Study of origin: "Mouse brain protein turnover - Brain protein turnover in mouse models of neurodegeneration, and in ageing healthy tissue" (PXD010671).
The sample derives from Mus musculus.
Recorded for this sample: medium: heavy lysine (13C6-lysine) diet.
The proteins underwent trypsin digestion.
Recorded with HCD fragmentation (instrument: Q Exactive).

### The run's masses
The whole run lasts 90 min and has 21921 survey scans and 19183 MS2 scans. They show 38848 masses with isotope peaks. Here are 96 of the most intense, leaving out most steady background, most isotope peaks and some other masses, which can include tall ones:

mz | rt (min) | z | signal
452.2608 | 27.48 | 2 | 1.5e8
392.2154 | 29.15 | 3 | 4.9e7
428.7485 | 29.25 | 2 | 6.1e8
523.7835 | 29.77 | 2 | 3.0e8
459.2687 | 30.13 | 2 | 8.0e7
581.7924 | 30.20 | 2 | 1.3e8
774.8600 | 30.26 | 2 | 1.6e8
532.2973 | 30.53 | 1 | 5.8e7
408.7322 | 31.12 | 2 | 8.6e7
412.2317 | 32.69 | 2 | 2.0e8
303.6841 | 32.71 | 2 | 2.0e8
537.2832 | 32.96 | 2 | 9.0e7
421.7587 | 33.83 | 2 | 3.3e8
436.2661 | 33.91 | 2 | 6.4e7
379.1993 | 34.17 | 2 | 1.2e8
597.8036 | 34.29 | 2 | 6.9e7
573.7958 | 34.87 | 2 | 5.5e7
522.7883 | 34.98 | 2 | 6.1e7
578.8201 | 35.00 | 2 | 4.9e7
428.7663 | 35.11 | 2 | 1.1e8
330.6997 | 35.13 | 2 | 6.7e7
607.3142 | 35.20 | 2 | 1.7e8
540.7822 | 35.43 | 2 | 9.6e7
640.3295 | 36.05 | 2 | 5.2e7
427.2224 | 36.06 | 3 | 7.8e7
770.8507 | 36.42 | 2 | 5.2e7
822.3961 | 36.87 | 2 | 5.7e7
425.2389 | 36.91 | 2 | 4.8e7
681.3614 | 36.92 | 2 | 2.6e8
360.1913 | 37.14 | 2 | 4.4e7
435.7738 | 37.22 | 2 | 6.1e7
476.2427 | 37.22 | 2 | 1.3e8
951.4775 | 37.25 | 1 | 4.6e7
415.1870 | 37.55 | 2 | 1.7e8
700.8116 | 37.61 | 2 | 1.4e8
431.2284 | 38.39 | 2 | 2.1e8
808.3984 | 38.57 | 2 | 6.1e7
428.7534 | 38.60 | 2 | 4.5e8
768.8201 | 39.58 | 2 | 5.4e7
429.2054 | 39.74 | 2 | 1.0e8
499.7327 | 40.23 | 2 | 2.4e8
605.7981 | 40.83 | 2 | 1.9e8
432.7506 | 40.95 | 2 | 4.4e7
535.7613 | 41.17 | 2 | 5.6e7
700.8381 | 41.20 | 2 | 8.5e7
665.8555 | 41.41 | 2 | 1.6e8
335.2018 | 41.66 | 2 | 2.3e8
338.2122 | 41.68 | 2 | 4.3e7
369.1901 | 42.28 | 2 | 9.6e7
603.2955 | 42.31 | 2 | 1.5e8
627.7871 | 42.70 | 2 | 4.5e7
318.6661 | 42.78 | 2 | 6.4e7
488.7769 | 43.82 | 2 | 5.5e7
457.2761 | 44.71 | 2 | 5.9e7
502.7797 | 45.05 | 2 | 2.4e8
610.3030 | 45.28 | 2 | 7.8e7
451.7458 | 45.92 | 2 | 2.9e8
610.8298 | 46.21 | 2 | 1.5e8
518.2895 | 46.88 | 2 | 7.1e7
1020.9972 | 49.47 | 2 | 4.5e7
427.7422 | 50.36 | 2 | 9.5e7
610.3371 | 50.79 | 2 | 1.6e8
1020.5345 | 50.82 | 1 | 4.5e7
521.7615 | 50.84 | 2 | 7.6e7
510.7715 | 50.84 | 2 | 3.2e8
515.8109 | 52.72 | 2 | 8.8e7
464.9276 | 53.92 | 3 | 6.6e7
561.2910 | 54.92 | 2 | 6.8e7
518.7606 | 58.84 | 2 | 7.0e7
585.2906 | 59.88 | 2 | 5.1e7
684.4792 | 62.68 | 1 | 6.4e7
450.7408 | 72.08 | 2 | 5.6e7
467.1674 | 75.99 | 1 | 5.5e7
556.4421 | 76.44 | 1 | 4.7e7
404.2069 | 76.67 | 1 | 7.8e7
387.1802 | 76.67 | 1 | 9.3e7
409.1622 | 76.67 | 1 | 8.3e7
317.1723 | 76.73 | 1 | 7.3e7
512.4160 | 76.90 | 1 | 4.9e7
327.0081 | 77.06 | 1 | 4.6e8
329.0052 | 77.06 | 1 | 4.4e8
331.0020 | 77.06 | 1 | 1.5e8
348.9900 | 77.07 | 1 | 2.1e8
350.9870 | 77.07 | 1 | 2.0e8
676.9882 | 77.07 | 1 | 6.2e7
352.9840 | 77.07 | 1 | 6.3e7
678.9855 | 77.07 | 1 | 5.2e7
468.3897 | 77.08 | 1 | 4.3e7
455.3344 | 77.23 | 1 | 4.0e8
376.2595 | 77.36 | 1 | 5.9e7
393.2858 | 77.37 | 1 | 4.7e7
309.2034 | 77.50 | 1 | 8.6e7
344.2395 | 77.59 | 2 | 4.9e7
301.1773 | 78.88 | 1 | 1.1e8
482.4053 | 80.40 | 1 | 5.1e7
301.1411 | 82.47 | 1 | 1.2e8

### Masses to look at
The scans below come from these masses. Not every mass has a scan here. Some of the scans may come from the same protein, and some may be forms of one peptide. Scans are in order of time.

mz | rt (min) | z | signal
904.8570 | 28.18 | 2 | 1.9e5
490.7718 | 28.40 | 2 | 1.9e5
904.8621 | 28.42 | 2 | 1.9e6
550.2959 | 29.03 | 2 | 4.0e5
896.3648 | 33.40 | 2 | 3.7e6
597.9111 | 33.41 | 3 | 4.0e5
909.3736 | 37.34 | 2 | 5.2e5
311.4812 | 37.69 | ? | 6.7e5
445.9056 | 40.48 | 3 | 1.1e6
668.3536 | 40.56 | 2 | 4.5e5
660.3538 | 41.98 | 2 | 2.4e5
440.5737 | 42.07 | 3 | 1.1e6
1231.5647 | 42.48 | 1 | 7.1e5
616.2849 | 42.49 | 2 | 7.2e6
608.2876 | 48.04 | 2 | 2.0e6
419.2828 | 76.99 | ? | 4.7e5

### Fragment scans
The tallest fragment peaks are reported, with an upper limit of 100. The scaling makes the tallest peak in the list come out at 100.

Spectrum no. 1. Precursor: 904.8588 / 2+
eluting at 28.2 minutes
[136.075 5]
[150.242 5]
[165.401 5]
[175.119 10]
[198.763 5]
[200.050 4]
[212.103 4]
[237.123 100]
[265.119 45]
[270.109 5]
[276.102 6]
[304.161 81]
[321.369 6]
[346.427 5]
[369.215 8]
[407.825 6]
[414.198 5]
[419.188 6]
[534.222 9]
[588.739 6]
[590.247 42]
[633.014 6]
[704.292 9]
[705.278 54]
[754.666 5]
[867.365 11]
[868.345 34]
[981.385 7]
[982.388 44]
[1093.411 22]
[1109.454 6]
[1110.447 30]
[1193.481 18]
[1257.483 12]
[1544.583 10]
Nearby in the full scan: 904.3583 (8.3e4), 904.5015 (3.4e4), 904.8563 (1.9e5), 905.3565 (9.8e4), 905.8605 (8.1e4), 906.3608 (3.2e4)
Matches:
1) TYTDAM[+15.9949]QNYN[+0.9840]GNDER 98%
Source protein: Tetraspanin-7 (Tspan7, Q62283)
Ion assignments:
m/z 237.123: a2
m/z 304.161: y2
m/z 705.278: y6
m/z 265.119: b2
m/z 982.388: y8
m/z 590.247: y5
m/z 868.345: y7
m/z 1110.447: y9
m/z 1093.411: y9-NH3
m/z 1193.481: y10-CH4SO
m/z 1257.483: y10
m/z 175.119: y1
m/z 1544.583: y13
m/z 534.222: b5-H2O
m/z 276.102: internal-M[+15.9949]Q
m/z 419.188: y3
m/z 136.075: Y immonium

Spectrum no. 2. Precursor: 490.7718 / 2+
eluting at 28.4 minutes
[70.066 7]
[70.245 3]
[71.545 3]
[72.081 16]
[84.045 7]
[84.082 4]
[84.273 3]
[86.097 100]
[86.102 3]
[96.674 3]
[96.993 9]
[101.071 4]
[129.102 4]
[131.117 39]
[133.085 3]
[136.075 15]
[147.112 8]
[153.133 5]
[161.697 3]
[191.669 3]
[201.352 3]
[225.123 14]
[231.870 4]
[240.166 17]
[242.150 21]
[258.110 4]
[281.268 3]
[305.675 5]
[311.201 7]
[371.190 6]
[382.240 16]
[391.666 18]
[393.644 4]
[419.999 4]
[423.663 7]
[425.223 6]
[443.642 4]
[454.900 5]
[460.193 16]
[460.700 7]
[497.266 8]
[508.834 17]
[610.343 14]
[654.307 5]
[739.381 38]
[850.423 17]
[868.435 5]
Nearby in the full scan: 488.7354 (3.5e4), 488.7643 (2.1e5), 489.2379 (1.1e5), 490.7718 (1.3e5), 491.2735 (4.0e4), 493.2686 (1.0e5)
Matches:
1) LQELDAASK[+6.0201] 99%
Source protein: Clathrin light chain B (Cltb, Q6IRU5)
Ion assignments:
m/z 86.097: L/I immonium
m/z 739.381: y7
m/z 242.150: b2
m/z 240.166: y2
m/z 850.423: y8-NH3
m/z 382.240: y4
m/z 610.343: y6
m/z 225.123: b2-NH3
m/z 497.266: y5
m/z 311.201: y3
m/z 84.045: E-H2O immonium
m/z 371.190: b3
m/z 425.223: y8-H2O^2
m/z 153.133: y1
m/z 305.675: y6^2
m/z 101.071: Q immonium
m/z 258.110: internal-QE

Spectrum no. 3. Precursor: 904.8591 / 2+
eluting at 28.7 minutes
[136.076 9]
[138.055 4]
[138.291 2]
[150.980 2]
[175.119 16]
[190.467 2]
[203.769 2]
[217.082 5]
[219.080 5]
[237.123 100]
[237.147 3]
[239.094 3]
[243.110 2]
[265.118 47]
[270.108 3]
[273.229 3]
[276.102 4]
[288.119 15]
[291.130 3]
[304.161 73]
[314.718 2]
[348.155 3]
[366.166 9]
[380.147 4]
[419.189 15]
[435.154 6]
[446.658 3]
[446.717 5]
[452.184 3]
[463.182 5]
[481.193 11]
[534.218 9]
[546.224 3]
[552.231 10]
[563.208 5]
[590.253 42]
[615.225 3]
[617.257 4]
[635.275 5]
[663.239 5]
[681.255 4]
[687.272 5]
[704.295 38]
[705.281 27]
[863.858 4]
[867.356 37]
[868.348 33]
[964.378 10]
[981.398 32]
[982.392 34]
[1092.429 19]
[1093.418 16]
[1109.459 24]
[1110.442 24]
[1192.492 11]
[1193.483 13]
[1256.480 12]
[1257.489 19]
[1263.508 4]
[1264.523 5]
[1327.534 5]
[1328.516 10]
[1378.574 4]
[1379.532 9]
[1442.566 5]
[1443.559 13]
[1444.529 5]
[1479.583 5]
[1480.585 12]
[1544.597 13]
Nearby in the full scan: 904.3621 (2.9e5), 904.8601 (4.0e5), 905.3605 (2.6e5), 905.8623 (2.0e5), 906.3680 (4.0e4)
Same precursor as scan 1. The peaks in common include that scan's y3, y5, y6, y7, y8, y9, y10 and y13.
Matches:
1) TYTDAM[+15.9949]QNYN[+0.9840]GNDER 50%
2) TYTDAM[+15.9949]QN[+0.9840]YNGNDER 35%
3) TYTDAM[+15.9949]Q[+0.9840]NYNGNDER 15%
Source protein: Tetraspanin-7 (Tspan7, Q62283)
Ion assignments under the best match:
m/z 237.123: a2
m/z 304.161: y2
m/z 265.118: b2
m/z 590.253: y5
m/z 982.392: y8
m/z 868.348: y7
m/z 705.281: y6
m/z 1110.442: y9
m/z 1092.429: y9-H2O
m/z 1257.489: y10
m/z 175.119: y1
m/z 1093.418: y9-NH3
m/z 419.189: y3
m/z 288.119: internal-TDA
m/z 1544.597: y13
m/z 1193.483: y10-CH4SO
m/z 1443.559: y12
m/z 481.193: b4
m/z 552.231: b5
m/z 964.378: y8-H2O
m/z 1328.516: y11
m/z 534.218: b5-H2O
m/z 136.076: Y immonium
m/z 366.166: b3
m/z 435.154: internal-TDAM[+15.9949]
m/z 217.082: internal-TD
m/z 1264.523: y11-CH4SO
m/z 463.182: b4-H2O
m/z 687.272: y6-H2O
m/z 219.080: internal-AM[+15.9949]
m/z 276.102: internal-M[+15.9949]Q
m/z 380.147: internal-YTD
m/z 681.255: b6-H2O
m/z 348.155: b3-H2O
m/z 270.108: internal-TDA-H2O
m/z 243.110: internal-QN

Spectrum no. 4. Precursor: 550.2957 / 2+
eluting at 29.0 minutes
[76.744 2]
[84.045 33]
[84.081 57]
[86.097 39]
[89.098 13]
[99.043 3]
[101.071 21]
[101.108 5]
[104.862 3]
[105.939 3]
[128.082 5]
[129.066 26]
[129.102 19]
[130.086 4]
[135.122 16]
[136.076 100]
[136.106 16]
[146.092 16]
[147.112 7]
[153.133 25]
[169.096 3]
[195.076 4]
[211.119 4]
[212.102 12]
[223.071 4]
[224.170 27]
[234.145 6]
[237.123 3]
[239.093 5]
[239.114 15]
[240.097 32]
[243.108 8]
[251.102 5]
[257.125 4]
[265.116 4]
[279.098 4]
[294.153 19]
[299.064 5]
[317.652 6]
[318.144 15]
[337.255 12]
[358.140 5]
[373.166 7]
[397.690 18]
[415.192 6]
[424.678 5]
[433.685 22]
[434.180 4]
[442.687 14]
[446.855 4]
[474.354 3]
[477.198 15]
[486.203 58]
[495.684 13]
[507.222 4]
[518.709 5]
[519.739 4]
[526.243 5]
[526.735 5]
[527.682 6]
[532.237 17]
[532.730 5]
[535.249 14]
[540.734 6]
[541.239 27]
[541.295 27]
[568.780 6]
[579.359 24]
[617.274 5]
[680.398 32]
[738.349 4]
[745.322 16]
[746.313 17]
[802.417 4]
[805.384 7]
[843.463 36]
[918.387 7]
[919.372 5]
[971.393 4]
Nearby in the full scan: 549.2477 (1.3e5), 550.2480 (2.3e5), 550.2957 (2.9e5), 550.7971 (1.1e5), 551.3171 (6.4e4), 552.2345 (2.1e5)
Matches:
1) QQYTNQLAK[+6.0201] 99%
Source protein: Syntaxin-7 (Stx7, O70439)
Ion assignments:
m/z 136.076: Y immonium
m/z 86.097: L/I immonium
m/z 843.463: y7
m/z 84.045: Q-NH3 immonium
m/z 680.398: y6
m/z 240.097: b2-NH3
m/z 224.170: y2
m/z 541.295: precursor-H2O^2
m/z 153.133: y1
m/z 579.359: y5
m/z 101.071: a1
m/z 746.313: b6-NH3
m/z 135.122: y1-H2O
m/z 136.106: y1-NH3
m/z 745.322: b6-H2O
m/z 239.114: b2-H2O
m/z 337.255: y3
m/z 243.108: internal-NQ
m/z 617.274: b5-H2O
m/z 257.125: b2
m/z 507.222: internal-QYTN
m/z 265.116: internal-YT
m/z 237.123: internal-YT-CO

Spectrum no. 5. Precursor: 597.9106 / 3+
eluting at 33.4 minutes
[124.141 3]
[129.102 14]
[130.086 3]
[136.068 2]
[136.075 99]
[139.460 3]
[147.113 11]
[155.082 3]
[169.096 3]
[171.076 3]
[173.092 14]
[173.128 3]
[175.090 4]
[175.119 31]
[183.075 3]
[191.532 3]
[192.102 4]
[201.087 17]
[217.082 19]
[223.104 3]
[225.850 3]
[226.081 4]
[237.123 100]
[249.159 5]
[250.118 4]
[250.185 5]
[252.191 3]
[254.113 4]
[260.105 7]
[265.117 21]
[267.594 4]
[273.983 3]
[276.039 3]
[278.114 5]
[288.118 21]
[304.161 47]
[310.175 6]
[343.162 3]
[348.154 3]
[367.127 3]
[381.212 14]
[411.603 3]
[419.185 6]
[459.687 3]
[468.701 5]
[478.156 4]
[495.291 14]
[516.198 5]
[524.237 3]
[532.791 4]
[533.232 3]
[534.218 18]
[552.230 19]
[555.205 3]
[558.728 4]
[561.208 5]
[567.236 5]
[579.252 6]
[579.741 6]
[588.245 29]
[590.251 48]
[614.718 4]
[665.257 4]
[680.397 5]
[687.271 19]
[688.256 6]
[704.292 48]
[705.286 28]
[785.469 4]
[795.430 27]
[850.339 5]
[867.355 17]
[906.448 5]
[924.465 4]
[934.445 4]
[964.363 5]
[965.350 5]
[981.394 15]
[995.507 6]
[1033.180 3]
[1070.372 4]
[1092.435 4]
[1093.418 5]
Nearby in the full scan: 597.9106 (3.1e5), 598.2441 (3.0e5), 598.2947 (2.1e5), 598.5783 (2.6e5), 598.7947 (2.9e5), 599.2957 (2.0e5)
Compared with scan 1, this peptide measures about 16.99 Da lighter. Recurring here: scan 1's b2, y1, y2, y3 and y5.
Matches:
1) TYTDAMQNYNGNDER 99%
Source protein: Tetraspanin-7 (Tspan7, Q62283)
Ion assignments:
m/z 237.123: a2
m/z 136.075: Y immonium
m/z 704.292: y6
m/z 590.251: y5
m/z 304.161: y2
m/z 175.119: y1
m/z 265.117: b2
m/z 288.118: internal-TDA
m/z 552.230: b5
m/z 687.271: y6-NH3
m/z 217.082: internal-TD
m/z 534.218: b5-H2O
m/z 867.355: y7
m/z 981.394: y8
m/z 260.105: internal-MQ
m/z 419.185: y3
m/z 850.339: y7-NH3
m/z 278.114: internal-NY
m/z 964.363: y8-NH3
m/z 516.198: y4-NH3
m/z 1092.435: y9-NH3
m/z 665.257: b6-H2O
m/z 250.118: internal-NY-CO
m/z 524.237: a5
m/z 533.232: y4
m/z 348.154: b3-H2O

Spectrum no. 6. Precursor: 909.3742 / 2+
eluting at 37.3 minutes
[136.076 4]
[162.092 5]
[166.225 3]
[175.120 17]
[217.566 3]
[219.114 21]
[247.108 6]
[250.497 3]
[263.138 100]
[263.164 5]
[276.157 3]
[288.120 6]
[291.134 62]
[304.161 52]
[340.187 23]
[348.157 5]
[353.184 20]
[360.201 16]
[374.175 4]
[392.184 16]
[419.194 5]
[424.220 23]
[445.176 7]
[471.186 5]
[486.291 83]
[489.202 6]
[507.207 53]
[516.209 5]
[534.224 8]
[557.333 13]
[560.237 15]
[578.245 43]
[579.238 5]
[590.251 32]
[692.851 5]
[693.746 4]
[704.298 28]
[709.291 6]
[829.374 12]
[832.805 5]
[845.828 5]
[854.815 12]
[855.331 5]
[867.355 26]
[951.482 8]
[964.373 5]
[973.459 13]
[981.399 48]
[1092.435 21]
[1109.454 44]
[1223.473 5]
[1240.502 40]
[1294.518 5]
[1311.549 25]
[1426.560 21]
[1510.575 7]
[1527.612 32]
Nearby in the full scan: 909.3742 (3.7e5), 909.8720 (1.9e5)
Relative to scan 5, this peptide measures about 26.02 Da heavier. Shared peaks include that scan's y1, y2, y3, y5, y6, y7 and y8. Shifted by that mass: that scan's b2 to 291.134, b5 to 578.245.
Matches:
1) [+26.0157]-TYTDAMQNYNGNDER 80%
Source protein: Tetraspanin-7 (Tspan7, Q62283), if the peptide is right
Ion assignments:
m/z 263.138: a2
m/z 291.134: b2
m/z 507.207: b4
m/z 304.161: y2
m/z 981.399: y8
m/z 1109.454: y9
m/z 578.245: b5
m/z 1240.502: y10
m/z 590.251: y5
m/z 1527.612: y13
m/z 704.298: y6
m/z 867.355: y7
m/z 1311.549: y11
m/z 1426.560: y12
m/z 1092.435: y9-NH3
m/z 175.120: y1
m/z 392.184: b3
m/z 560.237: b5-H2O
m/z 1510.575: y13-NH3
m/z 709.291: b6
m/z 489.202: b4-H2O
m/z 288.120: internal-TDA
m/z 964.373: y8-NH3
m/z 845.828: y14^2
m/z 419.194: y3
m/z 1294.518: y11-NH3
m/z 516.209: y4-NH3
m/z 1223.473: y10-NH3
m/z 374.175: b3-H2O
m/z 136.076: Y immonium

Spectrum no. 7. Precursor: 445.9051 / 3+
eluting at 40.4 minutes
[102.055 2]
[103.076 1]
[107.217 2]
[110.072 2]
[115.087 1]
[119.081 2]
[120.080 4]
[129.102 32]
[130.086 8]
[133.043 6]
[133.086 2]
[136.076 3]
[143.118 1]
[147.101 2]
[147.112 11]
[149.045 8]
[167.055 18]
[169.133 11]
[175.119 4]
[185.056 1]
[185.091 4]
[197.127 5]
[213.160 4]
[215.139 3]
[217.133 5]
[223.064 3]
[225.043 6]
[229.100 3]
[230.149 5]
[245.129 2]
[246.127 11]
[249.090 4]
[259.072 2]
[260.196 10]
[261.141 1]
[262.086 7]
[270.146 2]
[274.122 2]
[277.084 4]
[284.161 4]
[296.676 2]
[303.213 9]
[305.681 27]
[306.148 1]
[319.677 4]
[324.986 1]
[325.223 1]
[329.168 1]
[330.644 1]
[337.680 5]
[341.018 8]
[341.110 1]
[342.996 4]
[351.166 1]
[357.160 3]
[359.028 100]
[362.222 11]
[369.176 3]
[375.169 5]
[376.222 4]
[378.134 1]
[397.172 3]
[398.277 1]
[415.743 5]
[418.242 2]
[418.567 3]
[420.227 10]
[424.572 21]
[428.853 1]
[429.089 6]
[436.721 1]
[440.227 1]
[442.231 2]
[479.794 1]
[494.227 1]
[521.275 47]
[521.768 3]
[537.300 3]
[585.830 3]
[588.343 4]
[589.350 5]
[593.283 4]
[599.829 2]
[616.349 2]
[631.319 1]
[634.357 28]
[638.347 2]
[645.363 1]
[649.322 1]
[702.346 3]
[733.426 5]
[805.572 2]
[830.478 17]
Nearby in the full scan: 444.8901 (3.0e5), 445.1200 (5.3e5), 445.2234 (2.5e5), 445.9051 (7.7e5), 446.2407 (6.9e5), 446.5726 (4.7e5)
Matches:
1) M[+15.9949]ETKPVITC[+57.0215]LK 99%
Source protein: Tetraspanin-7 (Tspan7, Q62283)
Ion assignments:
m/z 521.275: y4
m/z 129.102: y1-H2O
m/z 634.357: y5
m/z 424.572: precursor-CH4SO^3
m/z 830.478: y7
m/z 147.112: y1
m/z 260.196: y2
m/z 420.227: y3
m/z 130.086: y1-NH3
m/z 133.043: C(cam) immonium
m/z 415.743: y7^2
m/z 733.426: y6
m/z 375.169: internal-ITC[+57.0215]
m/z 249.090: a2
m/z 277.084: b2
m/z 585.830: y10-H2O^2
m/z 702.346: b6
m/z 357.160: internal-ITC[+57.0215]-H2O
m/z 442.231: b4-CH4SO
m/z 102.055: E immonium
m/z 638.347: b6-CH4SO
m/z 616.349: y5-H2O
m/z 259.072: b2-H2O
m/z 261.141: y4^2
m/z 479.794: y8^2
m/z 378.134: b3
m/z 440.227: precursor-NH3^3
m/z 325.223: internal-KPV

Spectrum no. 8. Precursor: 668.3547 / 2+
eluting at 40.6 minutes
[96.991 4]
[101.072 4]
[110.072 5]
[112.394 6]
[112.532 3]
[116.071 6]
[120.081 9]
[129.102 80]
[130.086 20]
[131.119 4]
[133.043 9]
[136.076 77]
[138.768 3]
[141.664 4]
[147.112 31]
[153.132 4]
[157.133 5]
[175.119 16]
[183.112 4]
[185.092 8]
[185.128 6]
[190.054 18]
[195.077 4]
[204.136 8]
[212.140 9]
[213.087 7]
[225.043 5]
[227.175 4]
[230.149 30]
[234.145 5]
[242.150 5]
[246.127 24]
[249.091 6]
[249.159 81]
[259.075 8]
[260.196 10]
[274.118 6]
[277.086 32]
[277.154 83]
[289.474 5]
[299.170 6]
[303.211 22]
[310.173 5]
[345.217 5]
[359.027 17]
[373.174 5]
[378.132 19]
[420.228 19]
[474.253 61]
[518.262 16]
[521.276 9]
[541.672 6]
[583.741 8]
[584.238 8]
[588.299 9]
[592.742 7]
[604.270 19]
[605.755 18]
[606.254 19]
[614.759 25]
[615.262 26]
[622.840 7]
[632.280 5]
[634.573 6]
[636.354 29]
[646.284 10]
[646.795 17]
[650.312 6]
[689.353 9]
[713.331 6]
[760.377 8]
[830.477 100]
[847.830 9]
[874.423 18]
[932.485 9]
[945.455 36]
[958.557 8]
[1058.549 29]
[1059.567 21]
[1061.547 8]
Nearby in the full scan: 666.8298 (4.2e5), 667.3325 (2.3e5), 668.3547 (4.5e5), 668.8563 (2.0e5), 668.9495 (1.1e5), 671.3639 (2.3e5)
The same neutral mass as scan 7, at another charge and at about the same time. Recurring here: that scan's b2, b3, y1, y2, y3, y4 and y7.
Matches:
1) M[+15.9949]ETKPVITC[+57.0215]LK 99%
Source protein: Tetraspanin-7 (Tspan7, Q62283)
Ion assignments:
m/z 830.477: y7
m/z 129.102: y1-H2O
m/z 277.086: b2
m/z 147.112: y1
m/z 636.354: precursor-CH4SO^2
m/z 130.086: y1-NH3
m/z 378.132: b3
m/z 420.228: y3
m/z 260.196: y2
m/z 521.276: y4
m/z 133.043: C(cam) immonium
m/z 259.075: b2-H2O
m/z 213.087: b2-CH4SO
m/z 249.091: a2

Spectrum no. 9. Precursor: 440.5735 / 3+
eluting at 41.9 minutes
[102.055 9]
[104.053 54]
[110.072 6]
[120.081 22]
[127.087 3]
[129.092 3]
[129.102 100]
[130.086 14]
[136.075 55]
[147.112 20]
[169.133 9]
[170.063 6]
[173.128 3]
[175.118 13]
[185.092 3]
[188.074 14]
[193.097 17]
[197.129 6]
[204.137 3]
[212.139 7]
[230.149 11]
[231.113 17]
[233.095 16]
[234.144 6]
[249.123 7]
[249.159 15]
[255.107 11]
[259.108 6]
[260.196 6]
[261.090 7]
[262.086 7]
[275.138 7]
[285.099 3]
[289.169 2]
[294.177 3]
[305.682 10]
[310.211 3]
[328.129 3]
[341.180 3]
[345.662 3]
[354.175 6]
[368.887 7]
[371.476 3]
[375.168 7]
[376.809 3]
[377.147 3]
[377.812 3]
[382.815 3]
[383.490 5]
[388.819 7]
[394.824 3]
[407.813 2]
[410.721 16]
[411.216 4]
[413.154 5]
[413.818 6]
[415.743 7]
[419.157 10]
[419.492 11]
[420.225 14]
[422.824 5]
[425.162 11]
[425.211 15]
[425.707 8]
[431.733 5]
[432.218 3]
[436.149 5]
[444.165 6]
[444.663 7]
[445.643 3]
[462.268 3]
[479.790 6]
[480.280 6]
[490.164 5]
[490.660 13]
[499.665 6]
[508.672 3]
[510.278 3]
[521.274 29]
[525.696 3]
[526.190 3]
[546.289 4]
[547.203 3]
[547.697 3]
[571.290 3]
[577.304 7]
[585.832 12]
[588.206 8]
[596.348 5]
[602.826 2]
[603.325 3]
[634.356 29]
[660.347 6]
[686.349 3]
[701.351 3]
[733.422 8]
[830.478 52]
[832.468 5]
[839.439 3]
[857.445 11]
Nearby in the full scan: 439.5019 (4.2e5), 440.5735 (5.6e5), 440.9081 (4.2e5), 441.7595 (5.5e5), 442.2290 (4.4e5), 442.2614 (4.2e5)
Relative to scan 7, this peptide measures about 15.99 Da lighter. Recurring here: scan 7's y2, y3, y4, y5, y6, y7, y7^2 and y8^2. Shifted by that mass: scan 7's b2 to 261.090, b6 to 686.349.
Matches:
1) METKPVITC[+57.0215]LK 99%
Source protein: Tetraspanin-7 (Tspan7, Q62283)
Ion assignments:
m/z 129.102: y1-H2O
m/z 104.053: M immonium
m/z 830.478: y7
m/z 521.274: y4
m/z 634.356: y5
m/z 147.112: y1
m/z 233.095: a2
m/z 130.086: y1-NH3
m/z 420.225: y3
m/z 585.832: y10-H2O^2
m/z 102.055: E immonium
m/z 733.422: y6
m/z 375.168: internal-ITC[+57.0215]
m/z 415.743: y7^2
m/z 261.090: b2
m/z 479.790: y8^2
m/z 260.196: y2
m/z 571.290: internal-PVITC[+57.0215]
m/z 686.349: b6
m/z 310.211: internal-PVI

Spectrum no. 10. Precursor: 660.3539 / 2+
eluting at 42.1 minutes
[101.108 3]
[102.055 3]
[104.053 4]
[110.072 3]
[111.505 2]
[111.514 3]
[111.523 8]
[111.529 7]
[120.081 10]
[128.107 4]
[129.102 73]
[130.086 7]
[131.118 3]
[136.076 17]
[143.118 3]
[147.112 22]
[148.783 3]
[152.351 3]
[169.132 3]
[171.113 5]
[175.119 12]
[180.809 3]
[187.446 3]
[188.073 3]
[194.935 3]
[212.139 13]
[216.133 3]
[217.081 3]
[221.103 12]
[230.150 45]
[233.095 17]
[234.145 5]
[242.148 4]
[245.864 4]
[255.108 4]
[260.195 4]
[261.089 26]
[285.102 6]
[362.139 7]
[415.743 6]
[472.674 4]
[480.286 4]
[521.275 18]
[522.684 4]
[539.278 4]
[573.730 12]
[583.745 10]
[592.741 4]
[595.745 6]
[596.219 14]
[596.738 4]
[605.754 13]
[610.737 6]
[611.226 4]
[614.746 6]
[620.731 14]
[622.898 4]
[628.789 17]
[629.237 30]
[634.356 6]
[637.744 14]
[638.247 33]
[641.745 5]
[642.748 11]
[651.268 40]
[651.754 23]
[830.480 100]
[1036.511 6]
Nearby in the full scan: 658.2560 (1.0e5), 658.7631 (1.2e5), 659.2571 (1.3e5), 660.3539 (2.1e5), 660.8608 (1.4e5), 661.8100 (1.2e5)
The same neutral mass as scan 9, at another charge and at about the same time. Shared peaks include that scan's b2, y1, y2, y4, y5, y7 and y7^2.
Matches:
1) METKPVITC[+57.0215]LK 99%
Source protein: Tetraspanin-7 (Tspan7, Q62283)
Ion assignments:
m/z 830.480: y7
m/z 129.102: y1-H2O
m/z 261.089: b2
m/z 147.112: y1
m/z 521.275: y4
m/z 233.095: a2
m/z 362.139: b3
m/z 130.086: y1-NH3
m/z 634.356: y5
m/z 415.743: y7^2
m/z 104.053: M immonium
m/z 260.195: y2
m/z 102.055: E immonium
m/z 101.108: K immonium

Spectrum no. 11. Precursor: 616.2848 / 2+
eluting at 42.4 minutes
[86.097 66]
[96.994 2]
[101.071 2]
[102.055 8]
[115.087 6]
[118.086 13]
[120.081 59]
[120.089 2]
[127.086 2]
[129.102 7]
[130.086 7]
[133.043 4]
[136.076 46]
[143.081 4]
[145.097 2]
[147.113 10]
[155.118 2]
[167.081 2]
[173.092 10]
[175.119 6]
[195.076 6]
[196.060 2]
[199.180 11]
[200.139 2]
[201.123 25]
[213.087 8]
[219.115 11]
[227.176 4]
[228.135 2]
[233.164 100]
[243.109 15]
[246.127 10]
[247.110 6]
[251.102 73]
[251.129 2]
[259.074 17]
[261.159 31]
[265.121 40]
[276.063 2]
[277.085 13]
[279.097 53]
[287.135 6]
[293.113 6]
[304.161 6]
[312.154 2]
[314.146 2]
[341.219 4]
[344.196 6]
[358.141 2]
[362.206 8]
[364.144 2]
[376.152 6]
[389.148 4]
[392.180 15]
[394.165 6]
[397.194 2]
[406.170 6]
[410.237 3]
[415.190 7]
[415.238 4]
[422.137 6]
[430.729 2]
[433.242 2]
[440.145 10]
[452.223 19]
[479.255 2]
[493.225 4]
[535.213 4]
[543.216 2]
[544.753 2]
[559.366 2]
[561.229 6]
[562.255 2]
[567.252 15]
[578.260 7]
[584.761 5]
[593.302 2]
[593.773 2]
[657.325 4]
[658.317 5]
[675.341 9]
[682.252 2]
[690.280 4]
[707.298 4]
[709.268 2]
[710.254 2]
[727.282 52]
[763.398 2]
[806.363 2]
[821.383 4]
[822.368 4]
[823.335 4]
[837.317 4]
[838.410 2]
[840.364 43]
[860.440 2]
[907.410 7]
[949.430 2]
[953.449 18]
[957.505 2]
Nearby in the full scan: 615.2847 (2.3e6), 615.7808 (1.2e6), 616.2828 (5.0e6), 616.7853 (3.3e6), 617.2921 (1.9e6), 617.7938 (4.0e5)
Matches:
1) FITANQYEM[+15.9949]V 99%
Source protein: Tetraspanin-7 (Tspan7, Q62283)
Ion assignments:
m/z 233.164: a2
m/z 86.097: L/I immonium
m/z 120.081: F immonium
m/z 136.076: Y immonium
m/z 265.121: y2
m/z 261.159: b2
m/z 201.123: y2-CH4SO
m/z 118.086: y1
m/z 440.145: internal-YEM[+15.9949]
m/z 675.341: b6
m/z 102.055: E immonium
m/z 362.206: b3
m/z 415.190: internal-TANQ
m/z 907.410: y8-CH4SO
m/z 247.110: y2-H2O
m/z 376.152: y3-H2O
m/z 422.137: internal-YEM[+15.9949]-H2O
m/z 344.196: b3-H2O
m/z 406.170: internal-NQY
m/z 394.165: y3
m/z 287.135: internal-TAN
m/z 658.317: b6-NH3
m/z 657.325: b6-H2O
m/z 821.383: b7-NH3
m/z 493.225: y4-CH4SO
m/z 415.238: b4-H2O
m/z 535.213: internal-NQYE
m/z 101.071: Q immonium
m/z 314.146: internal-ANQ
m/z 806.363: y7-CH4SO
m/z 433.242: b4
m/z 949.430: b8-H2O
m/z 838.410: b7

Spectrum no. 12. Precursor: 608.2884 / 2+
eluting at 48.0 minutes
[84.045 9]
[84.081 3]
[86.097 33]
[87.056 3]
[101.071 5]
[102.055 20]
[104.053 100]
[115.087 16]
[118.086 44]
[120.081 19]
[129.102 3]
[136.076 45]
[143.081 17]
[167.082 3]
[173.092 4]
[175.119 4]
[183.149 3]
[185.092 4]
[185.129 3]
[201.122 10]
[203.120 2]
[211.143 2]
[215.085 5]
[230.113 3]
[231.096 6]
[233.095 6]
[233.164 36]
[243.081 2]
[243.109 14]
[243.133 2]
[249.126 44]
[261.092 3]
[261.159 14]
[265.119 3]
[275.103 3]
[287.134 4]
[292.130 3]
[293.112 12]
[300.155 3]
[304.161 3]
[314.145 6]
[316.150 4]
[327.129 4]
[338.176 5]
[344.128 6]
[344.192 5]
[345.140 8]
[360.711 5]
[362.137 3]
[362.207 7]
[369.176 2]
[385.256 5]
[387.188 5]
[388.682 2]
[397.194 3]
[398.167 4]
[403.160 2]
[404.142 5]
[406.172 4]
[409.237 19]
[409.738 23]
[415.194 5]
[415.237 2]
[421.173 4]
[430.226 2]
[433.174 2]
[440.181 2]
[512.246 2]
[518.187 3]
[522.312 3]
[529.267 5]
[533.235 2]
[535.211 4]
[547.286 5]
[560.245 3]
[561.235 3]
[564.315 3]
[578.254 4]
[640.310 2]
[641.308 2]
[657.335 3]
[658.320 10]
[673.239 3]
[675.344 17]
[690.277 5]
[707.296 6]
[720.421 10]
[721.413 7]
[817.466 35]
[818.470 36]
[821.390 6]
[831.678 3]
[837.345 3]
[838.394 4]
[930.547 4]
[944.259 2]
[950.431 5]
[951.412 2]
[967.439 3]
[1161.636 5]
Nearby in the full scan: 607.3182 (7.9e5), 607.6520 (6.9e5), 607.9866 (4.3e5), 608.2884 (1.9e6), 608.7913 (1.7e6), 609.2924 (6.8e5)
Relative to scan 11, this peptide measures about 15.99 Da lighter. Recurring here: scan 11's b2, b3, b6 and y1. Moved by the same mass: that scan's y2 to 249.126.
Matches:
1) FITANQYEMV 99%
Source protein: Tetraspanin-7 (Tspan7, Q62283)
Ion assignments:
m/z 104.053: M immonium
m/z 136.076: Y immonium
m/z 118.086: y1
m/z 249.126: y2
m/z 233.164: a2
m/z 86.097: L/I immonium
m/z 102.055: E immonium
m/z 120.081: F immonium
m/z 675.344: b6
m/z 243.109: internal-NQ
m/z 261.159: b2
m/z 293.112: internal-YE
m/z 658.320: b6-NH3
m/z 84.045: E-H2O immonium
m/z 362.207: b3
m/z 314.145: internal-ANQ
m/z 233.095: internal-EM-CO
m/z 415.194: internal-TANQ
m/z 547.286: b5
m/z 950.431: b8-NH3
m/z 101.071: Q immonium
m/z 406.172: internal-NQY
m/z 287.134: internal-TAN
m/z 421.173: internal-QYE
m/z 173.092: internal-TA
m/z 535.211: internal-NQYE
m/z 657.335: b6-H2O
m/z 261.092: internal-EM
m/z 837.345: y7-NH3
m/z 265.119: internal-YE-CO
m/z 275.103: internal-YE-H2O
m/z 87.056: N immonium
m/z 292.130: internal-QY
m/z 415.237: b4-H2O
m/z 403.160: internal-QYE-H2O
m/z 243.081: internal-EM-H2O
Likely co-fragmented peptide: AASDIAMTELPPTHPIR (3+, m/z 607.32): b2 143.081, y1 175.119, b3 230.113, b4 345.140, y3 385.256, y4 522.312, y7 817.466, y8 930.547

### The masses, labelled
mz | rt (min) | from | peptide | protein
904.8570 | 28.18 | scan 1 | TYTDAM[+15.9949]QNYN[+0.9840]GNDER | Tspan7
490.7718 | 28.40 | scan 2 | LQELDAASK[+6.0201] | Cltb
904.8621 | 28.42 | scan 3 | TYTDAM[+15.9949]QNYN[+0.9840]GNDER (site uncertain) | Tspan7
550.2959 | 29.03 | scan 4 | QQYTNQLAK[+6.0201] | Stx7
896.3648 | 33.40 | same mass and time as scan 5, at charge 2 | TYTDAMQNYNGNDER | Tspan7
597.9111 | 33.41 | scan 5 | TYTDAMQNYNGNDER | Tspan7
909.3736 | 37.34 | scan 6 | [+26.0157]-TYTDAMQNYNGNDER (uncertain) | Tspan7, if the peptide is right
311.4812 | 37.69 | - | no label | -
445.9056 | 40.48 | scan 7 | M[+15.9949]ETKPVITC[+57.0215]LK | Tspan7
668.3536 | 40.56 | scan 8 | M[+15.9949]ETKPVITC[+57.0215]LK | Tspan7
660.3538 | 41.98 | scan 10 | METKPVITC[+57.0215]LK | Tspan7
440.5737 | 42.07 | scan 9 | METKPVITC[+57.0215]LK | Tspan7
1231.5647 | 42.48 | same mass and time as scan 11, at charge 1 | FITANQYEM[+15.9949]V | Tspan7
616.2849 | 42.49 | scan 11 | FITANQYEM[+15.9949]V | Tspan7
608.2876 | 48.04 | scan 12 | FITANQYEMV | Tspan7
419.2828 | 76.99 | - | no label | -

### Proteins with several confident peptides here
- Scans 1, 3, 5, 7, 8, 9, 10, 11 and 12: 3 peptides of Tetraspanin-7 (Tspan7, Q62283). These scans cover residues 6-16, 123-137 and 240-249 of its 249 residues. Scan 6 may belong here too.